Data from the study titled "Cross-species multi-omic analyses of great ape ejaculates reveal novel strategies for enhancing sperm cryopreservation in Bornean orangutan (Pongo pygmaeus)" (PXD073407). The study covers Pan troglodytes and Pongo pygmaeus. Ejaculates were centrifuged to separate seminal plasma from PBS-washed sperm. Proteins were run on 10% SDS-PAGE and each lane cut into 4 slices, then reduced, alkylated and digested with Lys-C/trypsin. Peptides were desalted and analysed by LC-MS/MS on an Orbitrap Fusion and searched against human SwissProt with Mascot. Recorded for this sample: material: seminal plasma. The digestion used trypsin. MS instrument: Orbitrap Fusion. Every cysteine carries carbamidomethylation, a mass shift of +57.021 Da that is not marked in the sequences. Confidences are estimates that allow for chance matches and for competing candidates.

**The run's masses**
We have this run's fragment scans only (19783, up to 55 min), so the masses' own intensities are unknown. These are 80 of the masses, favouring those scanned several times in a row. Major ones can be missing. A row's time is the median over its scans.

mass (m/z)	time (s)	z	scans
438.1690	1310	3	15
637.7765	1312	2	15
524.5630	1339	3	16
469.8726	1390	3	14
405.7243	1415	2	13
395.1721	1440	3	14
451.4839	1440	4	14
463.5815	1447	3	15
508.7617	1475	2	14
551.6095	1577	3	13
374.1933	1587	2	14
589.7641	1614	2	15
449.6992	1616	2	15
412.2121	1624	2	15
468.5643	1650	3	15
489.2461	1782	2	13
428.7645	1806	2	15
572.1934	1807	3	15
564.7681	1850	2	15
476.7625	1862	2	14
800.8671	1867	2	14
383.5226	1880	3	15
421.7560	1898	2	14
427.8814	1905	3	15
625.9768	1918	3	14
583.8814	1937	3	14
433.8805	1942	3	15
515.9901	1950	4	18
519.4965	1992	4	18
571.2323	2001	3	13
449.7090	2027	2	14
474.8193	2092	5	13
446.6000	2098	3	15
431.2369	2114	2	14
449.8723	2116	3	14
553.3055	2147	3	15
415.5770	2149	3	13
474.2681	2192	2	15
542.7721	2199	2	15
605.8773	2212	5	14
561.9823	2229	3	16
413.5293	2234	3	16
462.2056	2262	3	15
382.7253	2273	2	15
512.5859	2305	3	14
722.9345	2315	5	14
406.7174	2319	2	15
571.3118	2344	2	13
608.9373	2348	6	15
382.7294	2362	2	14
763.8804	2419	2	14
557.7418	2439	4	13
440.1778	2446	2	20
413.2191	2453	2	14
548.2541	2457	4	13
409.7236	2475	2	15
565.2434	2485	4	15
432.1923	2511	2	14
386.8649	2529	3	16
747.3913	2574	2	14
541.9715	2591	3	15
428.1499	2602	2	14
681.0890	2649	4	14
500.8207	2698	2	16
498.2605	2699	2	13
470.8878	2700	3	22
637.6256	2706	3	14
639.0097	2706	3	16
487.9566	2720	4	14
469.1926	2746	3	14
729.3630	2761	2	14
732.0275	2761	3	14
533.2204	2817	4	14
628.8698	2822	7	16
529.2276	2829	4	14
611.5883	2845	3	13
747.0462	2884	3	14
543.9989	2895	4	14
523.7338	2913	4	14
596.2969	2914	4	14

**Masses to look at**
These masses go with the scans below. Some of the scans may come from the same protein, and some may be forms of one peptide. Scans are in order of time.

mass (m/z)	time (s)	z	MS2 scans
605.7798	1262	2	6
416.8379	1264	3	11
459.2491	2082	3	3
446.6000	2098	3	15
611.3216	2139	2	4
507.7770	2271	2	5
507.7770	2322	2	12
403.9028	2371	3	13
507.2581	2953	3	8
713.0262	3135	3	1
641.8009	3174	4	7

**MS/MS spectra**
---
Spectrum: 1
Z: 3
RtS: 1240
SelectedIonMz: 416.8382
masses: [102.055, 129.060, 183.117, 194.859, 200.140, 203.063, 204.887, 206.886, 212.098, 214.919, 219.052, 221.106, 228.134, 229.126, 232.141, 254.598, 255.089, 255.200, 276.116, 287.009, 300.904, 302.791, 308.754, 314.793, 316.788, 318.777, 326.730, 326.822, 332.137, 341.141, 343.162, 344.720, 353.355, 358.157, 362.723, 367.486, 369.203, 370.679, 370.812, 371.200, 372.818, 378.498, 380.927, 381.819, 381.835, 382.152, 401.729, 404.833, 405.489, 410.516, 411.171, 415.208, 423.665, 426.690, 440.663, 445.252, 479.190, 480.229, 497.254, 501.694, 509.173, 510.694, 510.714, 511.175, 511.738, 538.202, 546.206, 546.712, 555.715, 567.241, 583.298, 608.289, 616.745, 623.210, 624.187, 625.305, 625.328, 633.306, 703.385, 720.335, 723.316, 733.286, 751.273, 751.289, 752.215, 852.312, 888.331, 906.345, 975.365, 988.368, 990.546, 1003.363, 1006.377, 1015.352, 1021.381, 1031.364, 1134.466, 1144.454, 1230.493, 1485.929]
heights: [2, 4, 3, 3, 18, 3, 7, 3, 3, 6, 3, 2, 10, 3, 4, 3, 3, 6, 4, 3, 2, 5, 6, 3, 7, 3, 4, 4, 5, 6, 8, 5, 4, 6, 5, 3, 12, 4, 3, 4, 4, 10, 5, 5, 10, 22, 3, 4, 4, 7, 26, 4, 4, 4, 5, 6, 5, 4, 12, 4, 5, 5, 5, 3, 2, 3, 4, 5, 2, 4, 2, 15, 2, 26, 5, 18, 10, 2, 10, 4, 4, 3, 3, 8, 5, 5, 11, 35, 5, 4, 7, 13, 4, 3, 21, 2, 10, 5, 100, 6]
Match: NLNQDQEHGR and a potassium ion in place of a proton (+37.956 Da), position not fixed by the fragments [90%]
Peak assignments: 623.210: b5+; 411.171: prec-NH3+++; 1021.381: y8+; 200.140: a2+; 608.289: y5-H2O+; 1003.363: y8-H2O+; 369.203: y3+; 1134.466: y9+; 228.134: b2+; 509.173: internal-LNQD(k); 232.141: y2+; 480.229: y4-H2O+; 751.273: b6+; 102.055: imm(E)

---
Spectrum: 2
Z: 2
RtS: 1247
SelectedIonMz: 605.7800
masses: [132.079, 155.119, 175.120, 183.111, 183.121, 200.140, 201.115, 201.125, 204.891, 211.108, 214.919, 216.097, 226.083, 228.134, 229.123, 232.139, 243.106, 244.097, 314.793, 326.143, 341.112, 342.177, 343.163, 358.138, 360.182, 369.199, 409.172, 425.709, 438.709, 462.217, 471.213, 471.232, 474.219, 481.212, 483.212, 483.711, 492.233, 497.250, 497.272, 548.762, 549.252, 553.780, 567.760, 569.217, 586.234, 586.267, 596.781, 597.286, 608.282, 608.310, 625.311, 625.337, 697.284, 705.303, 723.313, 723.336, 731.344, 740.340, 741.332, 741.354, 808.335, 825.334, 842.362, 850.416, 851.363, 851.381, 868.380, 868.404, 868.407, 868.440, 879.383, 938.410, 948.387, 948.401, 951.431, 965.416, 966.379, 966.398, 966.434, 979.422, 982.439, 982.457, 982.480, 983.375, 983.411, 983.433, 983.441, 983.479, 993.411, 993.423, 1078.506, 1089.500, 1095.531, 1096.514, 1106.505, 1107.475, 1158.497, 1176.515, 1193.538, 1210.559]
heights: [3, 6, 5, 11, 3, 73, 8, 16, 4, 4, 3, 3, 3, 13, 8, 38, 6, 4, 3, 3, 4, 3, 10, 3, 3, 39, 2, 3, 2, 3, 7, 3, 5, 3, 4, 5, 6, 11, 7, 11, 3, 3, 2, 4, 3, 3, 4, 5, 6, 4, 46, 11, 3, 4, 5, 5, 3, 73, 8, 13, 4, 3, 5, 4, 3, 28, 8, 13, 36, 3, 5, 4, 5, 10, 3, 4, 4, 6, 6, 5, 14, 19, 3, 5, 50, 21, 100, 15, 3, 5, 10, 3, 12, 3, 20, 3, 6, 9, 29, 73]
Relative to scan 1, the neutral mass is about 37.95 Da lighter. Recurring here: that scan's b2+, y2+ and y3+. Shifted by that mass: scan 1's y8+ to 983.433, y9+ to 1096.514.
Match: NLNQDQEHGR [99%]
Peak assignments: 200.140: a2+; 1210.559: prec+; 369.199: y3+; 232.139: y2+; 851.381: y7-H2O+; 983.433: y8+; 228.134: b2+; 548.762: y9++; 1078.506: y9-H2O+; 741.332: y6+; 966.398: y8-NH3+; 175.120: y1+; 842.362: b7+; 979.422: b8+; 723.313: y6-H2O+; 483.711: y8-NH3++; 965.416: y8-H2O+; 483.212: y8-H2O++; 211.108: b2-NH3+; 596.781: prec-H2O++; 342.177: b3+; 825.334: b7-NH3+; 1096.514: y9+; 481.212: y4-NH3+; 358.138: internal-NQD; 951.431: a8+

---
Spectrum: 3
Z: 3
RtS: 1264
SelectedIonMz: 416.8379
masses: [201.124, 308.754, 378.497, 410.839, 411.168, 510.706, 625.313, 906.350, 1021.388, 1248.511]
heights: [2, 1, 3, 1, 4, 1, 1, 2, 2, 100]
Match: unidentified

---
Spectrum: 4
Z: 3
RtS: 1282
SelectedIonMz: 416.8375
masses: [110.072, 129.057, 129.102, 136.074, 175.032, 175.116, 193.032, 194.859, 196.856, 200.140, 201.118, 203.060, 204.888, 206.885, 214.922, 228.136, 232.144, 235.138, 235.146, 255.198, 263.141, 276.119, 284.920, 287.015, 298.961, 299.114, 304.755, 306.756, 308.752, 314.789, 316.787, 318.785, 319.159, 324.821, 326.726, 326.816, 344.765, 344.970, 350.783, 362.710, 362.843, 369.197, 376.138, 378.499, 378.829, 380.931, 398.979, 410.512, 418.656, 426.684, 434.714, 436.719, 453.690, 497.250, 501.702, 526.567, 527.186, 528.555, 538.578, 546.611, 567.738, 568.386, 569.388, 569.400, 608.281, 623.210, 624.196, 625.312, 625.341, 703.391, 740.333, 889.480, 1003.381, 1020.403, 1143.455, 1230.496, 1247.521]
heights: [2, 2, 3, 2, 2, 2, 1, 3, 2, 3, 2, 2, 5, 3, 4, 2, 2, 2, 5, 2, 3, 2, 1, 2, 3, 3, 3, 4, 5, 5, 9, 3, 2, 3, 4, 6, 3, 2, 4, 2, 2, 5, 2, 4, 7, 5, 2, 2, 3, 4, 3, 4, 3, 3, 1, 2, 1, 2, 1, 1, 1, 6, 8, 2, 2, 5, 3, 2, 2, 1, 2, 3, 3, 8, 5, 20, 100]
Match: NLNQDQEHGR and a calcium ion in place of two protons (+37.947 Da), position not fixed by the fragments [40%]
Peak assignments: 378.829: y9+++; 623.210: b5+; 369.197: y3+; 200.140: a2+; 1003.381: y8-H2O+; 228.136: b2+; 175.116: y1+; 608.281: y5-H2O+; 110.072: imm(H); 232.144: y2+; 567.738: y9++

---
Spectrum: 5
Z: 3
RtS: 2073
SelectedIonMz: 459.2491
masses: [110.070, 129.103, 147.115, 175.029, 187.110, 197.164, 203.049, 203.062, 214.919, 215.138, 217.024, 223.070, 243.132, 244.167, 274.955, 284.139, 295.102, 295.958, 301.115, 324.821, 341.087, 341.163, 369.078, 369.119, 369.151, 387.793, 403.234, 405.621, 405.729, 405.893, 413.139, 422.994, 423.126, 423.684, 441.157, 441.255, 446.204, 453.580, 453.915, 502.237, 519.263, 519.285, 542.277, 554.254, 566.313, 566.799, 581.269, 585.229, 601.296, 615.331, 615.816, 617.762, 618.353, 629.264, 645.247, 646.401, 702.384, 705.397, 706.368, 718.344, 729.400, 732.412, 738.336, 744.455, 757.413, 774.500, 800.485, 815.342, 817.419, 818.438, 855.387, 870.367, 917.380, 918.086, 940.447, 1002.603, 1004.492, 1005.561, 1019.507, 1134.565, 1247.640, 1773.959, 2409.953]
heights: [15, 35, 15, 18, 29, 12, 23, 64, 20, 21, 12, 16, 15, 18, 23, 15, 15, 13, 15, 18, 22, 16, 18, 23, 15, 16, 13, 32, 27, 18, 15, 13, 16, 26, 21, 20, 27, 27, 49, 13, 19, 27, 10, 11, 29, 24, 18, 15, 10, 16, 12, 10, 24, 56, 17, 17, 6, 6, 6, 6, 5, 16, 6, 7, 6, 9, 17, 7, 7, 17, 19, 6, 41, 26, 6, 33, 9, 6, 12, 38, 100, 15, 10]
Match: KIIIHNFDIPK + a calcium ion in place of two protons (+37.947 Da) (site open) [50%]
Peak assignments: 1247.640: y10+; 1134.565: y9+; 129.103: y1-H2O+; 453.580: prec-NH3+++; 566.799: b9++; 244.167: y2+; 615.331: b10++; 147.115: y1+; 110.070: imm(H); 502.237: y8-H2O++; 615.816: y10-NH3++; 1019.507: b8+

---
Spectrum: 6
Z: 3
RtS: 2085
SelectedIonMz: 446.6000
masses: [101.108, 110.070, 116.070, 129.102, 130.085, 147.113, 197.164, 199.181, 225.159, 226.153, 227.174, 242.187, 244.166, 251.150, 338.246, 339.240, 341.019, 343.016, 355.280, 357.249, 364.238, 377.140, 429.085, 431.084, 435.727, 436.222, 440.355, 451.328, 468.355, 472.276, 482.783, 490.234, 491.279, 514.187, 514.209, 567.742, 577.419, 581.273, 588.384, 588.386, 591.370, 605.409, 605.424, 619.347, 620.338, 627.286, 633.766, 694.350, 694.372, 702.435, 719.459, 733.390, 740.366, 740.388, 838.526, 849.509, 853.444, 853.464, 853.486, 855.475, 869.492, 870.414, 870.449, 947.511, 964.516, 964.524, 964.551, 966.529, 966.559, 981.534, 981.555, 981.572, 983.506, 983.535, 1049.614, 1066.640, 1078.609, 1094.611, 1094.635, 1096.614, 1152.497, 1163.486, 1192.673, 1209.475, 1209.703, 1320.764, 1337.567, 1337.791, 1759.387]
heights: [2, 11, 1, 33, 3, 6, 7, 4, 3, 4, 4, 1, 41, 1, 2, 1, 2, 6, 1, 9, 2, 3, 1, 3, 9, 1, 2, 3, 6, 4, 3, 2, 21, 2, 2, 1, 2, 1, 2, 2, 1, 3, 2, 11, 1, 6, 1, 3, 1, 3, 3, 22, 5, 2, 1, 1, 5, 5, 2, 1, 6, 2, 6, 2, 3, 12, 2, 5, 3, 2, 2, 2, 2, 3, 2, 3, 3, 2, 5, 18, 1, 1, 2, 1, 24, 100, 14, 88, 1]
Match: KIIIHNFDIPK [99%]
Peak assignments: 1337.791: prec+; 244.166: y2+; 129.102: y1-H2O+; 1209.703: y10+; 733.390: y6+; 491.279: b8++; 1096.614: y9+; 964.524: b8-NH3+; 110.070: imm(H); 619.347: y5+; 357.249: y3+; 435.727: y7++; 870.449: y7+; 147.113: y1+; 468.355: b4+; 1094.635: b9+; 472.276: y4+; 719.459: b6+; 1078.609: y9-H2O+; 1066.640: a9+; 130.085: y1-NH3+; 702.435: b6-NH3+; 225.159: b2-NH3+; 451.328: b4-NH3+; 983.535: y8+; 605.409: b5+; 364.238: internal-IIH; 588.386: b5-NH3+; 981.555: b8+; 514.209: internal-HNFD; 1192.673: y10-NH3+; 338.246: b3-NH3+; 101.108: a1+; 577.419: a5+; 490.234: internal-NFDI; 242.187: b2+; 339.240: y3-H2O+; 849.509: b7-NH3+

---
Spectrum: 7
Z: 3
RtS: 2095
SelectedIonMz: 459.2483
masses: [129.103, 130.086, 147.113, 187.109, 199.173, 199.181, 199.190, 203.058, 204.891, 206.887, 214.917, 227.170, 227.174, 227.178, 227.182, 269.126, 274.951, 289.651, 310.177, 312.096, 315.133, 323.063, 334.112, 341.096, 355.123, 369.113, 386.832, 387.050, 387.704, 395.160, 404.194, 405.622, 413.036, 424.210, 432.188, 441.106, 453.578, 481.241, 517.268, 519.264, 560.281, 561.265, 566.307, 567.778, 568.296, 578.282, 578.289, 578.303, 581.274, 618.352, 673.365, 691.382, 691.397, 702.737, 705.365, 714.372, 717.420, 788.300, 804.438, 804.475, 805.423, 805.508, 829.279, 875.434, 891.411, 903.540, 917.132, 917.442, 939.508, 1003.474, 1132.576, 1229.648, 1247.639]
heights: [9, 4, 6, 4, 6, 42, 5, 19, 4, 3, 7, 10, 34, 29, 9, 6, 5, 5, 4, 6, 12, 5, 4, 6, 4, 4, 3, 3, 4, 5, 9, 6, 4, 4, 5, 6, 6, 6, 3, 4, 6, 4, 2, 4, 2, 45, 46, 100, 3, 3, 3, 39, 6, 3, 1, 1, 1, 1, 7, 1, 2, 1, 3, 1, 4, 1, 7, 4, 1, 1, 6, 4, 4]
Match: no peptide assigned

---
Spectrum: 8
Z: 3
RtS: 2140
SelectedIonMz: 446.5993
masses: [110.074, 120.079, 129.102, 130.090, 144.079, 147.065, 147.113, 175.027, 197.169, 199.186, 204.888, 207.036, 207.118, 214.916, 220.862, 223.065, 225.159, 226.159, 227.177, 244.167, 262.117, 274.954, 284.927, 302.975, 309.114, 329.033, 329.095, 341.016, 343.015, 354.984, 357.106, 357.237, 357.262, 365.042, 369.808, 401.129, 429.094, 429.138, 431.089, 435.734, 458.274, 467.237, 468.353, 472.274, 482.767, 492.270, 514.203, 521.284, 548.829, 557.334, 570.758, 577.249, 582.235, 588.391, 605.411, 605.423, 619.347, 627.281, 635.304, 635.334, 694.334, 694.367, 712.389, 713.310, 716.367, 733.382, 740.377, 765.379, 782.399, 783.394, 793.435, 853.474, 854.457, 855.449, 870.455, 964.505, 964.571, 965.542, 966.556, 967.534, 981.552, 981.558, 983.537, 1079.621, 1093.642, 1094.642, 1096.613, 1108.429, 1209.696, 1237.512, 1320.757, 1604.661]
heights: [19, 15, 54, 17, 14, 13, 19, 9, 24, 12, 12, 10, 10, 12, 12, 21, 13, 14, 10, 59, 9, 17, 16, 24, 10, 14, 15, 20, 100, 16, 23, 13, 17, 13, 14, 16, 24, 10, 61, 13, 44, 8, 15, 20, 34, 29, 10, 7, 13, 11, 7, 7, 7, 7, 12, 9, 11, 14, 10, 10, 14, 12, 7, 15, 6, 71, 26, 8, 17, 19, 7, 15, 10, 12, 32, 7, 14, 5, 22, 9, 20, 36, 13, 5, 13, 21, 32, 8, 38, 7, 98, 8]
The same precursor as scan 6. Shared peaks include scan 6's y4+, y5+, y6+, y7+, y7++, y8+, y9+ and y10+.
Match: KIIIHNFDIPK [99%]
Peak assignments: 733.382: y6+; 244.167: y2+; 129.102: y1-H2O+; 1209.696: y10+; 482.767: b8-NH3++; 1096.613: y9+; 870.455: y7+; 492.270: y8++; 1094.642: b9+; 981.552: b8+; 472.274: y4+; 147.113: y1+; 110.074: imm(H); 120.079: imm(F); 468.353: b4+; 225.159: b2-NH3+; 435.734: y7++; 983.537: y8+; 605.411: b5+; 619.347: y5+; 514.203: internal-HNFD; 588.391: b5-NH3+; 716.367: y6-NH3+

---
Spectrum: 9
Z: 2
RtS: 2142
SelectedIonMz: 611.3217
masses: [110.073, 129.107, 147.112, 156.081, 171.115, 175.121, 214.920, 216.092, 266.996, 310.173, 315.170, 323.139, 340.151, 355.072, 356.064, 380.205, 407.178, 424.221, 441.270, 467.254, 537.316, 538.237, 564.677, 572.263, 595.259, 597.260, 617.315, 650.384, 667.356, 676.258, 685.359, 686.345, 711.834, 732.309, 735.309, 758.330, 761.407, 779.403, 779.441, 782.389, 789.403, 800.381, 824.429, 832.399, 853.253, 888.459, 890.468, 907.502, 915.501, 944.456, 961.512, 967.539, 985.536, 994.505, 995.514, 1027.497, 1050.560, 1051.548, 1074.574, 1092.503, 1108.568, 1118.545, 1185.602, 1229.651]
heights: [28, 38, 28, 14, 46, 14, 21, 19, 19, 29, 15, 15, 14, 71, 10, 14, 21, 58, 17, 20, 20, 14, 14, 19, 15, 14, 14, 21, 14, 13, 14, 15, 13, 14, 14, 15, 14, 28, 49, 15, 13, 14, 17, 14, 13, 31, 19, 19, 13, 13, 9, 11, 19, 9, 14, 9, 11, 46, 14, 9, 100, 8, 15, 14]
Match: LGGSQELLNYK [99%]
Peak assignments: 1108.568: y10+; 424.221: y3+; 779.441: y6+; 171.115: b2+; 1051.548: y9+; 310.173: y2+; 147.112: y1+; 650.384: y5+; 537.316: y4+; 572.263: b6+; 890.468: y7-NH3+; 907.502: y7+; 315.170: b4+; 761.407: y6-H2O+; 667.356: b7-H2O+; 685.359: b7+; 994.505: y8+

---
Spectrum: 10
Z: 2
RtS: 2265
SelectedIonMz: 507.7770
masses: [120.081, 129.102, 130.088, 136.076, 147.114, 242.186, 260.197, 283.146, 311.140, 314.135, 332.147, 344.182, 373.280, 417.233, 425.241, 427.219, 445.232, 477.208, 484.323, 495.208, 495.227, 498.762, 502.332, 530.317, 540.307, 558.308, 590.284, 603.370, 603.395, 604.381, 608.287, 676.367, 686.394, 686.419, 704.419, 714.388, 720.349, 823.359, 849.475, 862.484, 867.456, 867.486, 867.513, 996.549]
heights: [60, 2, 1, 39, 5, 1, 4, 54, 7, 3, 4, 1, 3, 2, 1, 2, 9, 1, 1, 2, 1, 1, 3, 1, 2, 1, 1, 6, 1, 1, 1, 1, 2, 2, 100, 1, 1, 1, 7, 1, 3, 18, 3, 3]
Match: FYTTEILK [99%]
Peak assignments: 704.419: y6+; 120.081: imm(F); 283.146: a2+; 136.076: imm(Y); 867.486: y7+; 445.232: internal-TTEI; 311.140: b2+; 849.475: y7-H2O+; 603.370: y5+; 147.114: y1+; 260.197: y2+; 332.147: internal-TTE; 373.280: y3+; 314.135: internal-TTE-H2O; 502.332: y4+; 495.208: internal-YTTE; 129.102: y1-H2O+; 686.419: y6-H2O+; 425.241: y7-H2O++; 344.182: internal-TEI; 130.088: y1-NH3+; 242.186: y2-H2O+; 484.323: y4-H2O+; 495.227: b4-H2O+

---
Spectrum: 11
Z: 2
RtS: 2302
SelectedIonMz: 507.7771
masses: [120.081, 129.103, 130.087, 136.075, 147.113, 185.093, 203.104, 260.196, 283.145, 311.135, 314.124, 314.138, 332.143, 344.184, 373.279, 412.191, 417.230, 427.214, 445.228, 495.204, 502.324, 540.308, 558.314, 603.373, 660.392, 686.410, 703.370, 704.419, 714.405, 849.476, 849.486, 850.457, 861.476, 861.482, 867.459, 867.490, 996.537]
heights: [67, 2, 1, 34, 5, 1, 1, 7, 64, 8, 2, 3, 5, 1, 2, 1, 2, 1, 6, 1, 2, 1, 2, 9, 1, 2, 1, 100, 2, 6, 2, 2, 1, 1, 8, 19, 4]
The same precursor as scan 10. Shared peaks include scan 10's b2+, y1+, y2+, y3+, y4+, y5+, y6+ and y7+.
Match: FYTTEILK [99%]
Peak assignments: 704.419: y6+; 120.081: imm(F); 283.145: a2+; 136.075: imm(Y); 867.490: y7+; 603.373: y5+; 311.135: b2+; 260.196: y2+; 849.476: y7-H2O+; 445.228: internal-TTEI; 332.143: internal-TTE; 147.113: y1+; 373.279: y3+; 686.410: y6-H2O+; 502.324: y4+; 129.103: y1-H2O+; 850.457: y7-NH3+; 412.191: b3+; 130.087: y1-NH3+; 344.184: internal-TEI; 185.093: internal-TT-H2O; 203.104: internal-TT

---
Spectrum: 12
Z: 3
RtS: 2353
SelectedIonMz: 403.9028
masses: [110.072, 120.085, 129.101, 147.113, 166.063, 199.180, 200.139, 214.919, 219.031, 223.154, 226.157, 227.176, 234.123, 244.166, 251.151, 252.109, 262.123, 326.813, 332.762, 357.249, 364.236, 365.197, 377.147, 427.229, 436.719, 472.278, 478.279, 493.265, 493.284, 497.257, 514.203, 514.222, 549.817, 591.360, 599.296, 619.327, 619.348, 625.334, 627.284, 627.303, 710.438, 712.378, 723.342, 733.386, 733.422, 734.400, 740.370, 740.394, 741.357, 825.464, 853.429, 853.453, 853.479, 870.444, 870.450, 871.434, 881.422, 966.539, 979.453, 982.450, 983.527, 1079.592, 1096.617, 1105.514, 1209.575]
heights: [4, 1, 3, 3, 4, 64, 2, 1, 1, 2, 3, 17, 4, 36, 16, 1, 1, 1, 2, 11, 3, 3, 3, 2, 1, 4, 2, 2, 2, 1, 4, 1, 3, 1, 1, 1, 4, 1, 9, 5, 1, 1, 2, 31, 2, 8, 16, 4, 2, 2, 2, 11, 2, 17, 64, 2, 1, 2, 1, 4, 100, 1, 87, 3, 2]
Compared with scan 8, this peptide measures about 128.09 Da lighter. The peaks in common include that scan's y1+, y2+, y4+, y5+, y6+, y7+, y8+ and y9+. Shifted by that mass: scan 8's b8+ to 853.453 (b7+ here), b9+ to 966.539 (b8+ here).
Match: IIIHNFDIPK [99%]
Peak assignments: 983.527: y8+; 1096.617: y9+; 199.180: a2+; 244.166: y2+; 733.386: y6+; 870.444: y7+; 227.176: b2+; 251.151: internal-IH; 853.453: b7+; 357.249: y3+; 110.072: imm(H); 472.278: y4+; 514.203: internal-HNFD; 619.348: y5+; 147.113: y1+; 364.236: internal-IIH; 129.101: y1-H2O+; 377.147: internal-NFD; 853.429: y7-NH3+; 966.539: b8+; 478.279: internal-IIHN; 825.464: a7+; 223.154: internal-IH-CO; 427.229: b7++; 591.360: b5+; 1079.592: y9-NH3+; 252.109: internal-HN

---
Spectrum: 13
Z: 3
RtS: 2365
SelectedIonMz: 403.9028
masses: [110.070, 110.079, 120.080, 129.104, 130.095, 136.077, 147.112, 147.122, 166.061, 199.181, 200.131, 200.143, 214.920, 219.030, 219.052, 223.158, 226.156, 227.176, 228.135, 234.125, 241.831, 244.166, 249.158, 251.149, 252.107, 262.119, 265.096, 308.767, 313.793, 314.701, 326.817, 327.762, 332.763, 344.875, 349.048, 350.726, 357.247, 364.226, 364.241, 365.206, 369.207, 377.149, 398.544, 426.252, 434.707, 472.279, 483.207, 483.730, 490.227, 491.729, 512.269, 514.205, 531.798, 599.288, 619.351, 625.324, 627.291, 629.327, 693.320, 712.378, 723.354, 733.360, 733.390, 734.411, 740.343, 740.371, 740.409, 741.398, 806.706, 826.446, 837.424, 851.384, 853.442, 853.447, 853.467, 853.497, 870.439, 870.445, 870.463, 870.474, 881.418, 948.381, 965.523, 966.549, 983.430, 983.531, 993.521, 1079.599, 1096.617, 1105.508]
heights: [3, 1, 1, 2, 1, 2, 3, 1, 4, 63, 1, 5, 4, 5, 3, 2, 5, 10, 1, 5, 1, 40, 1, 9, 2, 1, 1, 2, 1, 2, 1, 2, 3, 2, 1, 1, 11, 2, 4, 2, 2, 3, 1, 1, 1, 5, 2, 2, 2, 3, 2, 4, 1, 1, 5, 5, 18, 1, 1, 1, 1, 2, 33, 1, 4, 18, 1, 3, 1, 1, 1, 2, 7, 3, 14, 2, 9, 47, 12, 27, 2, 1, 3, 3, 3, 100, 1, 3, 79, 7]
Same precursor as scan 12 and at about the same time. Recurring here: scan 12's y2+, y3+, y4+, y5+, y6+, y7+, y8+ and y9+.
Match: IIIHNFDIPK [99%]
Peak assignments: 983.531: y8+; 1096.617: y9+; 199.181: a2+; 870.445: y7+; 244.166: y2+; 733.390: y6+; 357.247: y3+; 227.176: b2+; 251.149: internal-IH; 472.279: y4+; 226.156: y2-H2O+; 619.351: y5+; 234.125: internal-NF-CO; 514.205: internal-HNFD; 853.447: b7+; 147.112: y1+; 965.523: y8-H2O+; 110.070: imm(H); 377.149: internal-NFD; 966.549: b8+; 1079.599: y9-NH3+; 252.107: internal-HN; 129.104: y1-H2O+; 490.227: internal-NFDI; 262.119: internal-NF; 120.080: imm(F)

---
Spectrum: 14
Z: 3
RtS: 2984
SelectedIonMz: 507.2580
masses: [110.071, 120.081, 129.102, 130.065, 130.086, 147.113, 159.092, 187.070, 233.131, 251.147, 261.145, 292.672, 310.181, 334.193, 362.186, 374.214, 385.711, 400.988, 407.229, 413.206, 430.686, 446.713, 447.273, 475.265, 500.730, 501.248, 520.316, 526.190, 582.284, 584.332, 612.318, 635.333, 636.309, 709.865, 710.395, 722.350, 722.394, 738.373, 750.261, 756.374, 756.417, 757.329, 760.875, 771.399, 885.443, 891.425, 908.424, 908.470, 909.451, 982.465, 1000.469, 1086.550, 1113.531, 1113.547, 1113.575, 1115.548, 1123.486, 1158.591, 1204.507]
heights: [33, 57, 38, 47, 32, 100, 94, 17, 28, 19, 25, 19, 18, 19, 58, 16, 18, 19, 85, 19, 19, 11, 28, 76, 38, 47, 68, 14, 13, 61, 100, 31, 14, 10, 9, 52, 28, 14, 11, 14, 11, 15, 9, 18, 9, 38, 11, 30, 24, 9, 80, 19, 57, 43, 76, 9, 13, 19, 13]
Match: (pyro)-QLHLHWSDLPYK [99%]
Peak assignments: 147.113: y1+; 612.318: b5+; 159.092: imm(W); 407.229: y3+; 1000.469: b8+; 475.265: b4+; 520.316: y4+; 584.332: a5+; 362.186: b3+; 501.248: prec-H2O+++; 1113.547: b9+; 891.425: y7-NH3+; 129.102: y1-H2O+; 500.730: b8++; 110.071: imm(H); 130.086: y1-NH3+; 635.333: y5+; 447.273: a4+; 1158.591: y9+; 334.193: a3+; 413.206: internal-SDLP; 310.181: y2+; 885.443: b7+; 982.465: b8-H2O+

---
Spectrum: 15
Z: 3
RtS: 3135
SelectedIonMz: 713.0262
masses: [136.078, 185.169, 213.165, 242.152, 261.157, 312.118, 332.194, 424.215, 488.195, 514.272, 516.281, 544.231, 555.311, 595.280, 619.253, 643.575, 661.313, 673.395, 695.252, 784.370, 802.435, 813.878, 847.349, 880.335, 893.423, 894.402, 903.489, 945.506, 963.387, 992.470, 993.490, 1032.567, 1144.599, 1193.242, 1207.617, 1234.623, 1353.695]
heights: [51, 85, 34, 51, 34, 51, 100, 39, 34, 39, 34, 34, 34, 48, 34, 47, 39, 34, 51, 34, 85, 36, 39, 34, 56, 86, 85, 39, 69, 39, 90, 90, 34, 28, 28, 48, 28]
Match: QGRSQSSYVLQTEELVANK [90%]
Peak assignments: 332.194: y3+; 993.490: b9+; 894.402: b8+; 802.435: y7+; 903.489: y8+; 136.078: imm(Y); 1234.623: b11+; 673.395: y6+; 261.157: y2+; 516.281: y9++; 1144.599: y10+

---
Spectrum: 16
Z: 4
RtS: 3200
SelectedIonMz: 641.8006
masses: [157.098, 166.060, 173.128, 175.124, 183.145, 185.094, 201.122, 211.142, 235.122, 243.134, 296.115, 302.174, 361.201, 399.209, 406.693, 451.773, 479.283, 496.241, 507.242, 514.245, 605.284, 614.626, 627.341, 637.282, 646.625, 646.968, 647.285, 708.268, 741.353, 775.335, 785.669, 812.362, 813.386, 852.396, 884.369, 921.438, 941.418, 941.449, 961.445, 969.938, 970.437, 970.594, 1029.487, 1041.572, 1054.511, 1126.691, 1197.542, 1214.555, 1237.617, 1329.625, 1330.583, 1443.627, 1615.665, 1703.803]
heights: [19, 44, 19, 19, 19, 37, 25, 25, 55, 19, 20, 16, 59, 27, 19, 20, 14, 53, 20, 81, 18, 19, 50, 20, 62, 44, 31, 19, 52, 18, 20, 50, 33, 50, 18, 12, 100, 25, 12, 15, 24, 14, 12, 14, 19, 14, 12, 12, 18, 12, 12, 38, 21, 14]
Match: IPSITDPHFIDNCIEAHNEWR [99%]
Peak assignments: 941.418: y7+; 646.625: y15+++; 361.201: y2+; 741.353: y5+; 627.341: b6+; 852.396: y13++; 1443.627: y11+; 211.142: b2+; 406.693: y6++; 1054.511: y8+; 302.174: internal-SIT; 1703.803: y13+; 1029.487: b18-NH3++; 1197.542: y9-NH3+; 1214.555: y9+

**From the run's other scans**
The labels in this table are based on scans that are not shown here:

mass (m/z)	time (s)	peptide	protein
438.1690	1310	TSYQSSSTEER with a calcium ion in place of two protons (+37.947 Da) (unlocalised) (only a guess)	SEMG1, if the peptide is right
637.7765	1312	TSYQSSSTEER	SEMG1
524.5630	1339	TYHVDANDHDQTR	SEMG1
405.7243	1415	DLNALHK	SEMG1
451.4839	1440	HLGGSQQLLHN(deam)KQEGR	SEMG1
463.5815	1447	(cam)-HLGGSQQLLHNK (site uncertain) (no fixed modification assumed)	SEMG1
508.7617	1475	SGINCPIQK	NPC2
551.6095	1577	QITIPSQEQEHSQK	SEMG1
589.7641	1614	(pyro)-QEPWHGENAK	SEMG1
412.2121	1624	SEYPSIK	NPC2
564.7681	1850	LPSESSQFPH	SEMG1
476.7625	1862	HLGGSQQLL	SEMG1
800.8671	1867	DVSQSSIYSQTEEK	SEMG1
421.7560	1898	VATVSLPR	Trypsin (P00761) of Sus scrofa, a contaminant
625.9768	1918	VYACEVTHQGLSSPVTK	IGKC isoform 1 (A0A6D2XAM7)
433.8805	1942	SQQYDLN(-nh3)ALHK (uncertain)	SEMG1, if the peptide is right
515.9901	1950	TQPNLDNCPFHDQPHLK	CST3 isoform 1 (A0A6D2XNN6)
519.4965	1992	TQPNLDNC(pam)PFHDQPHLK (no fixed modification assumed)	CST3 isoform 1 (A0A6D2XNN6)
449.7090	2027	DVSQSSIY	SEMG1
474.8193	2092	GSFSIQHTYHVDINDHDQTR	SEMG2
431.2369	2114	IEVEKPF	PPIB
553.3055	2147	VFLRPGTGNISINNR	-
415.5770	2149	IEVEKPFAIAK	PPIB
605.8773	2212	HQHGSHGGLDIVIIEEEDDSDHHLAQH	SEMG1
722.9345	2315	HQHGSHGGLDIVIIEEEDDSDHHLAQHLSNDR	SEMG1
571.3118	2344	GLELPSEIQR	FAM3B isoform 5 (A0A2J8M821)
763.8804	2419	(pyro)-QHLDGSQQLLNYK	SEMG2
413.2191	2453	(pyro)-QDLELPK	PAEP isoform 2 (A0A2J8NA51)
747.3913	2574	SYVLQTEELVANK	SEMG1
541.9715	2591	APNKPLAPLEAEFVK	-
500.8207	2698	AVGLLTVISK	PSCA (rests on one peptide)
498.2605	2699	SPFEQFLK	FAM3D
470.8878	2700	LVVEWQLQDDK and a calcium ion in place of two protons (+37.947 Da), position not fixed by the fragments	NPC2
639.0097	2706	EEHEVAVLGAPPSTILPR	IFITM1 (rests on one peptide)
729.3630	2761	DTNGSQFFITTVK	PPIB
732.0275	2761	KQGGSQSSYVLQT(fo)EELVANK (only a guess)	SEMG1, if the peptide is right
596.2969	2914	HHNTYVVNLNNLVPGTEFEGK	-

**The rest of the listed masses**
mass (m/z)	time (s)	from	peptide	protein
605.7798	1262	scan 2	NLNQDQEHGR	SEMG2
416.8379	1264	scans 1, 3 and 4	NLNQDQEHGR plus a potassium ion in place of a proton (+37.956 Da), site not determined	SEMG2
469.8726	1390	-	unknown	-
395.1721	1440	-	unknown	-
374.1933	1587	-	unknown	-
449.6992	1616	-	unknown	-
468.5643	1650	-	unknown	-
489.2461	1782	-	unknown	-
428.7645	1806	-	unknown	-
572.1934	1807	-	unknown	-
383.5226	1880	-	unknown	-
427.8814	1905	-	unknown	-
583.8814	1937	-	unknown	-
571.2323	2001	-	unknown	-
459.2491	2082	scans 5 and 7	KIIIHNFDIPK + a calcium ion in place of two protons (+37.947 Da) (site open) (uncertain)	PIP, if the peptide is right
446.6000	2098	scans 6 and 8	KIIIHNFDIPK	PIP
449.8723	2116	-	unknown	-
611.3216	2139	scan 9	LGGSQELLNYK	SEMG2
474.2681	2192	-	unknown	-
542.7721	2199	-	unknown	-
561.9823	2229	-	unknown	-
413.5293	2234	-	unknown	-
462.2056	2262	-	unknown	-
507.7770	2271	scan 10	FYTTEILK	PIP
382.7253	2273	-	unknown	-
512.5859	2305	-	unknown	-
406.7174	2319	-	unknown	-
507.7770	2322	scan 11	FYTTEILK	PIP
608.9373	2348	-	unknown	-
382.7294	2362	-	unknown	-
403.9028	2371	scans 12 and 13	IIIHNFDIPK	PIP
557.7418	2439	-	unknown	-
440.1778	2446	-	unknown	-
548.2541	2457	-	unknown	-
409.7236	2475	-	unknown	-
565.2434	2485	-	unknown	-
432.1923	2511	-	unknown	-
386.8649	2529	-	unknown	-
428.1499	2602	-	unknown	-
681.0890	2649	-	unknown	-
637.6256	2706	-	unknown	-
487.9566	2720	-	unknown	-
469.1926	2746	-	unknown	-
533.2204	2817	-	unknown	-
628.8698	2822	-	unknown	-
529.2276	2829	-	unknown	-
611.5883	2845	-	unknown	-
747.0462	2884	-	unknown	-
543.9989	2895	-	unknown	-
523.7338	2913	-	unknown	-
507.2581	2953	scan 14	(pyro)-QLHLHWSDLPYK	CA4
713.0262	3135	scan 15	QGRSQSSYVLQTEELVANK	SEMG2
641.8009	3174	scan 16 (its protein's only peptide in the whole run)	IPSITDPHFIDNCIEAHNEWR	GLIPR1L1 (rests on one peptide)

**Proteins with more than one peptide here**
- Scans 1, 2, 9 and 15: 3 peptides of Semenogelin-2 (SEMG2, P0C7A5, Pongo pygmaeus). These scans cover residues 100-110, 187-205 and 271-280 of its 581 residues. Scan 4 may belong here too.
- Scans 6, 8, 10, 11, 12 and 13: 3 peptides of Prolactin-inducible protein homolog (PIP, P60989). These scans cover residues 34-44 and 137-144 of its 146 residues. Scan 5 may belong here too.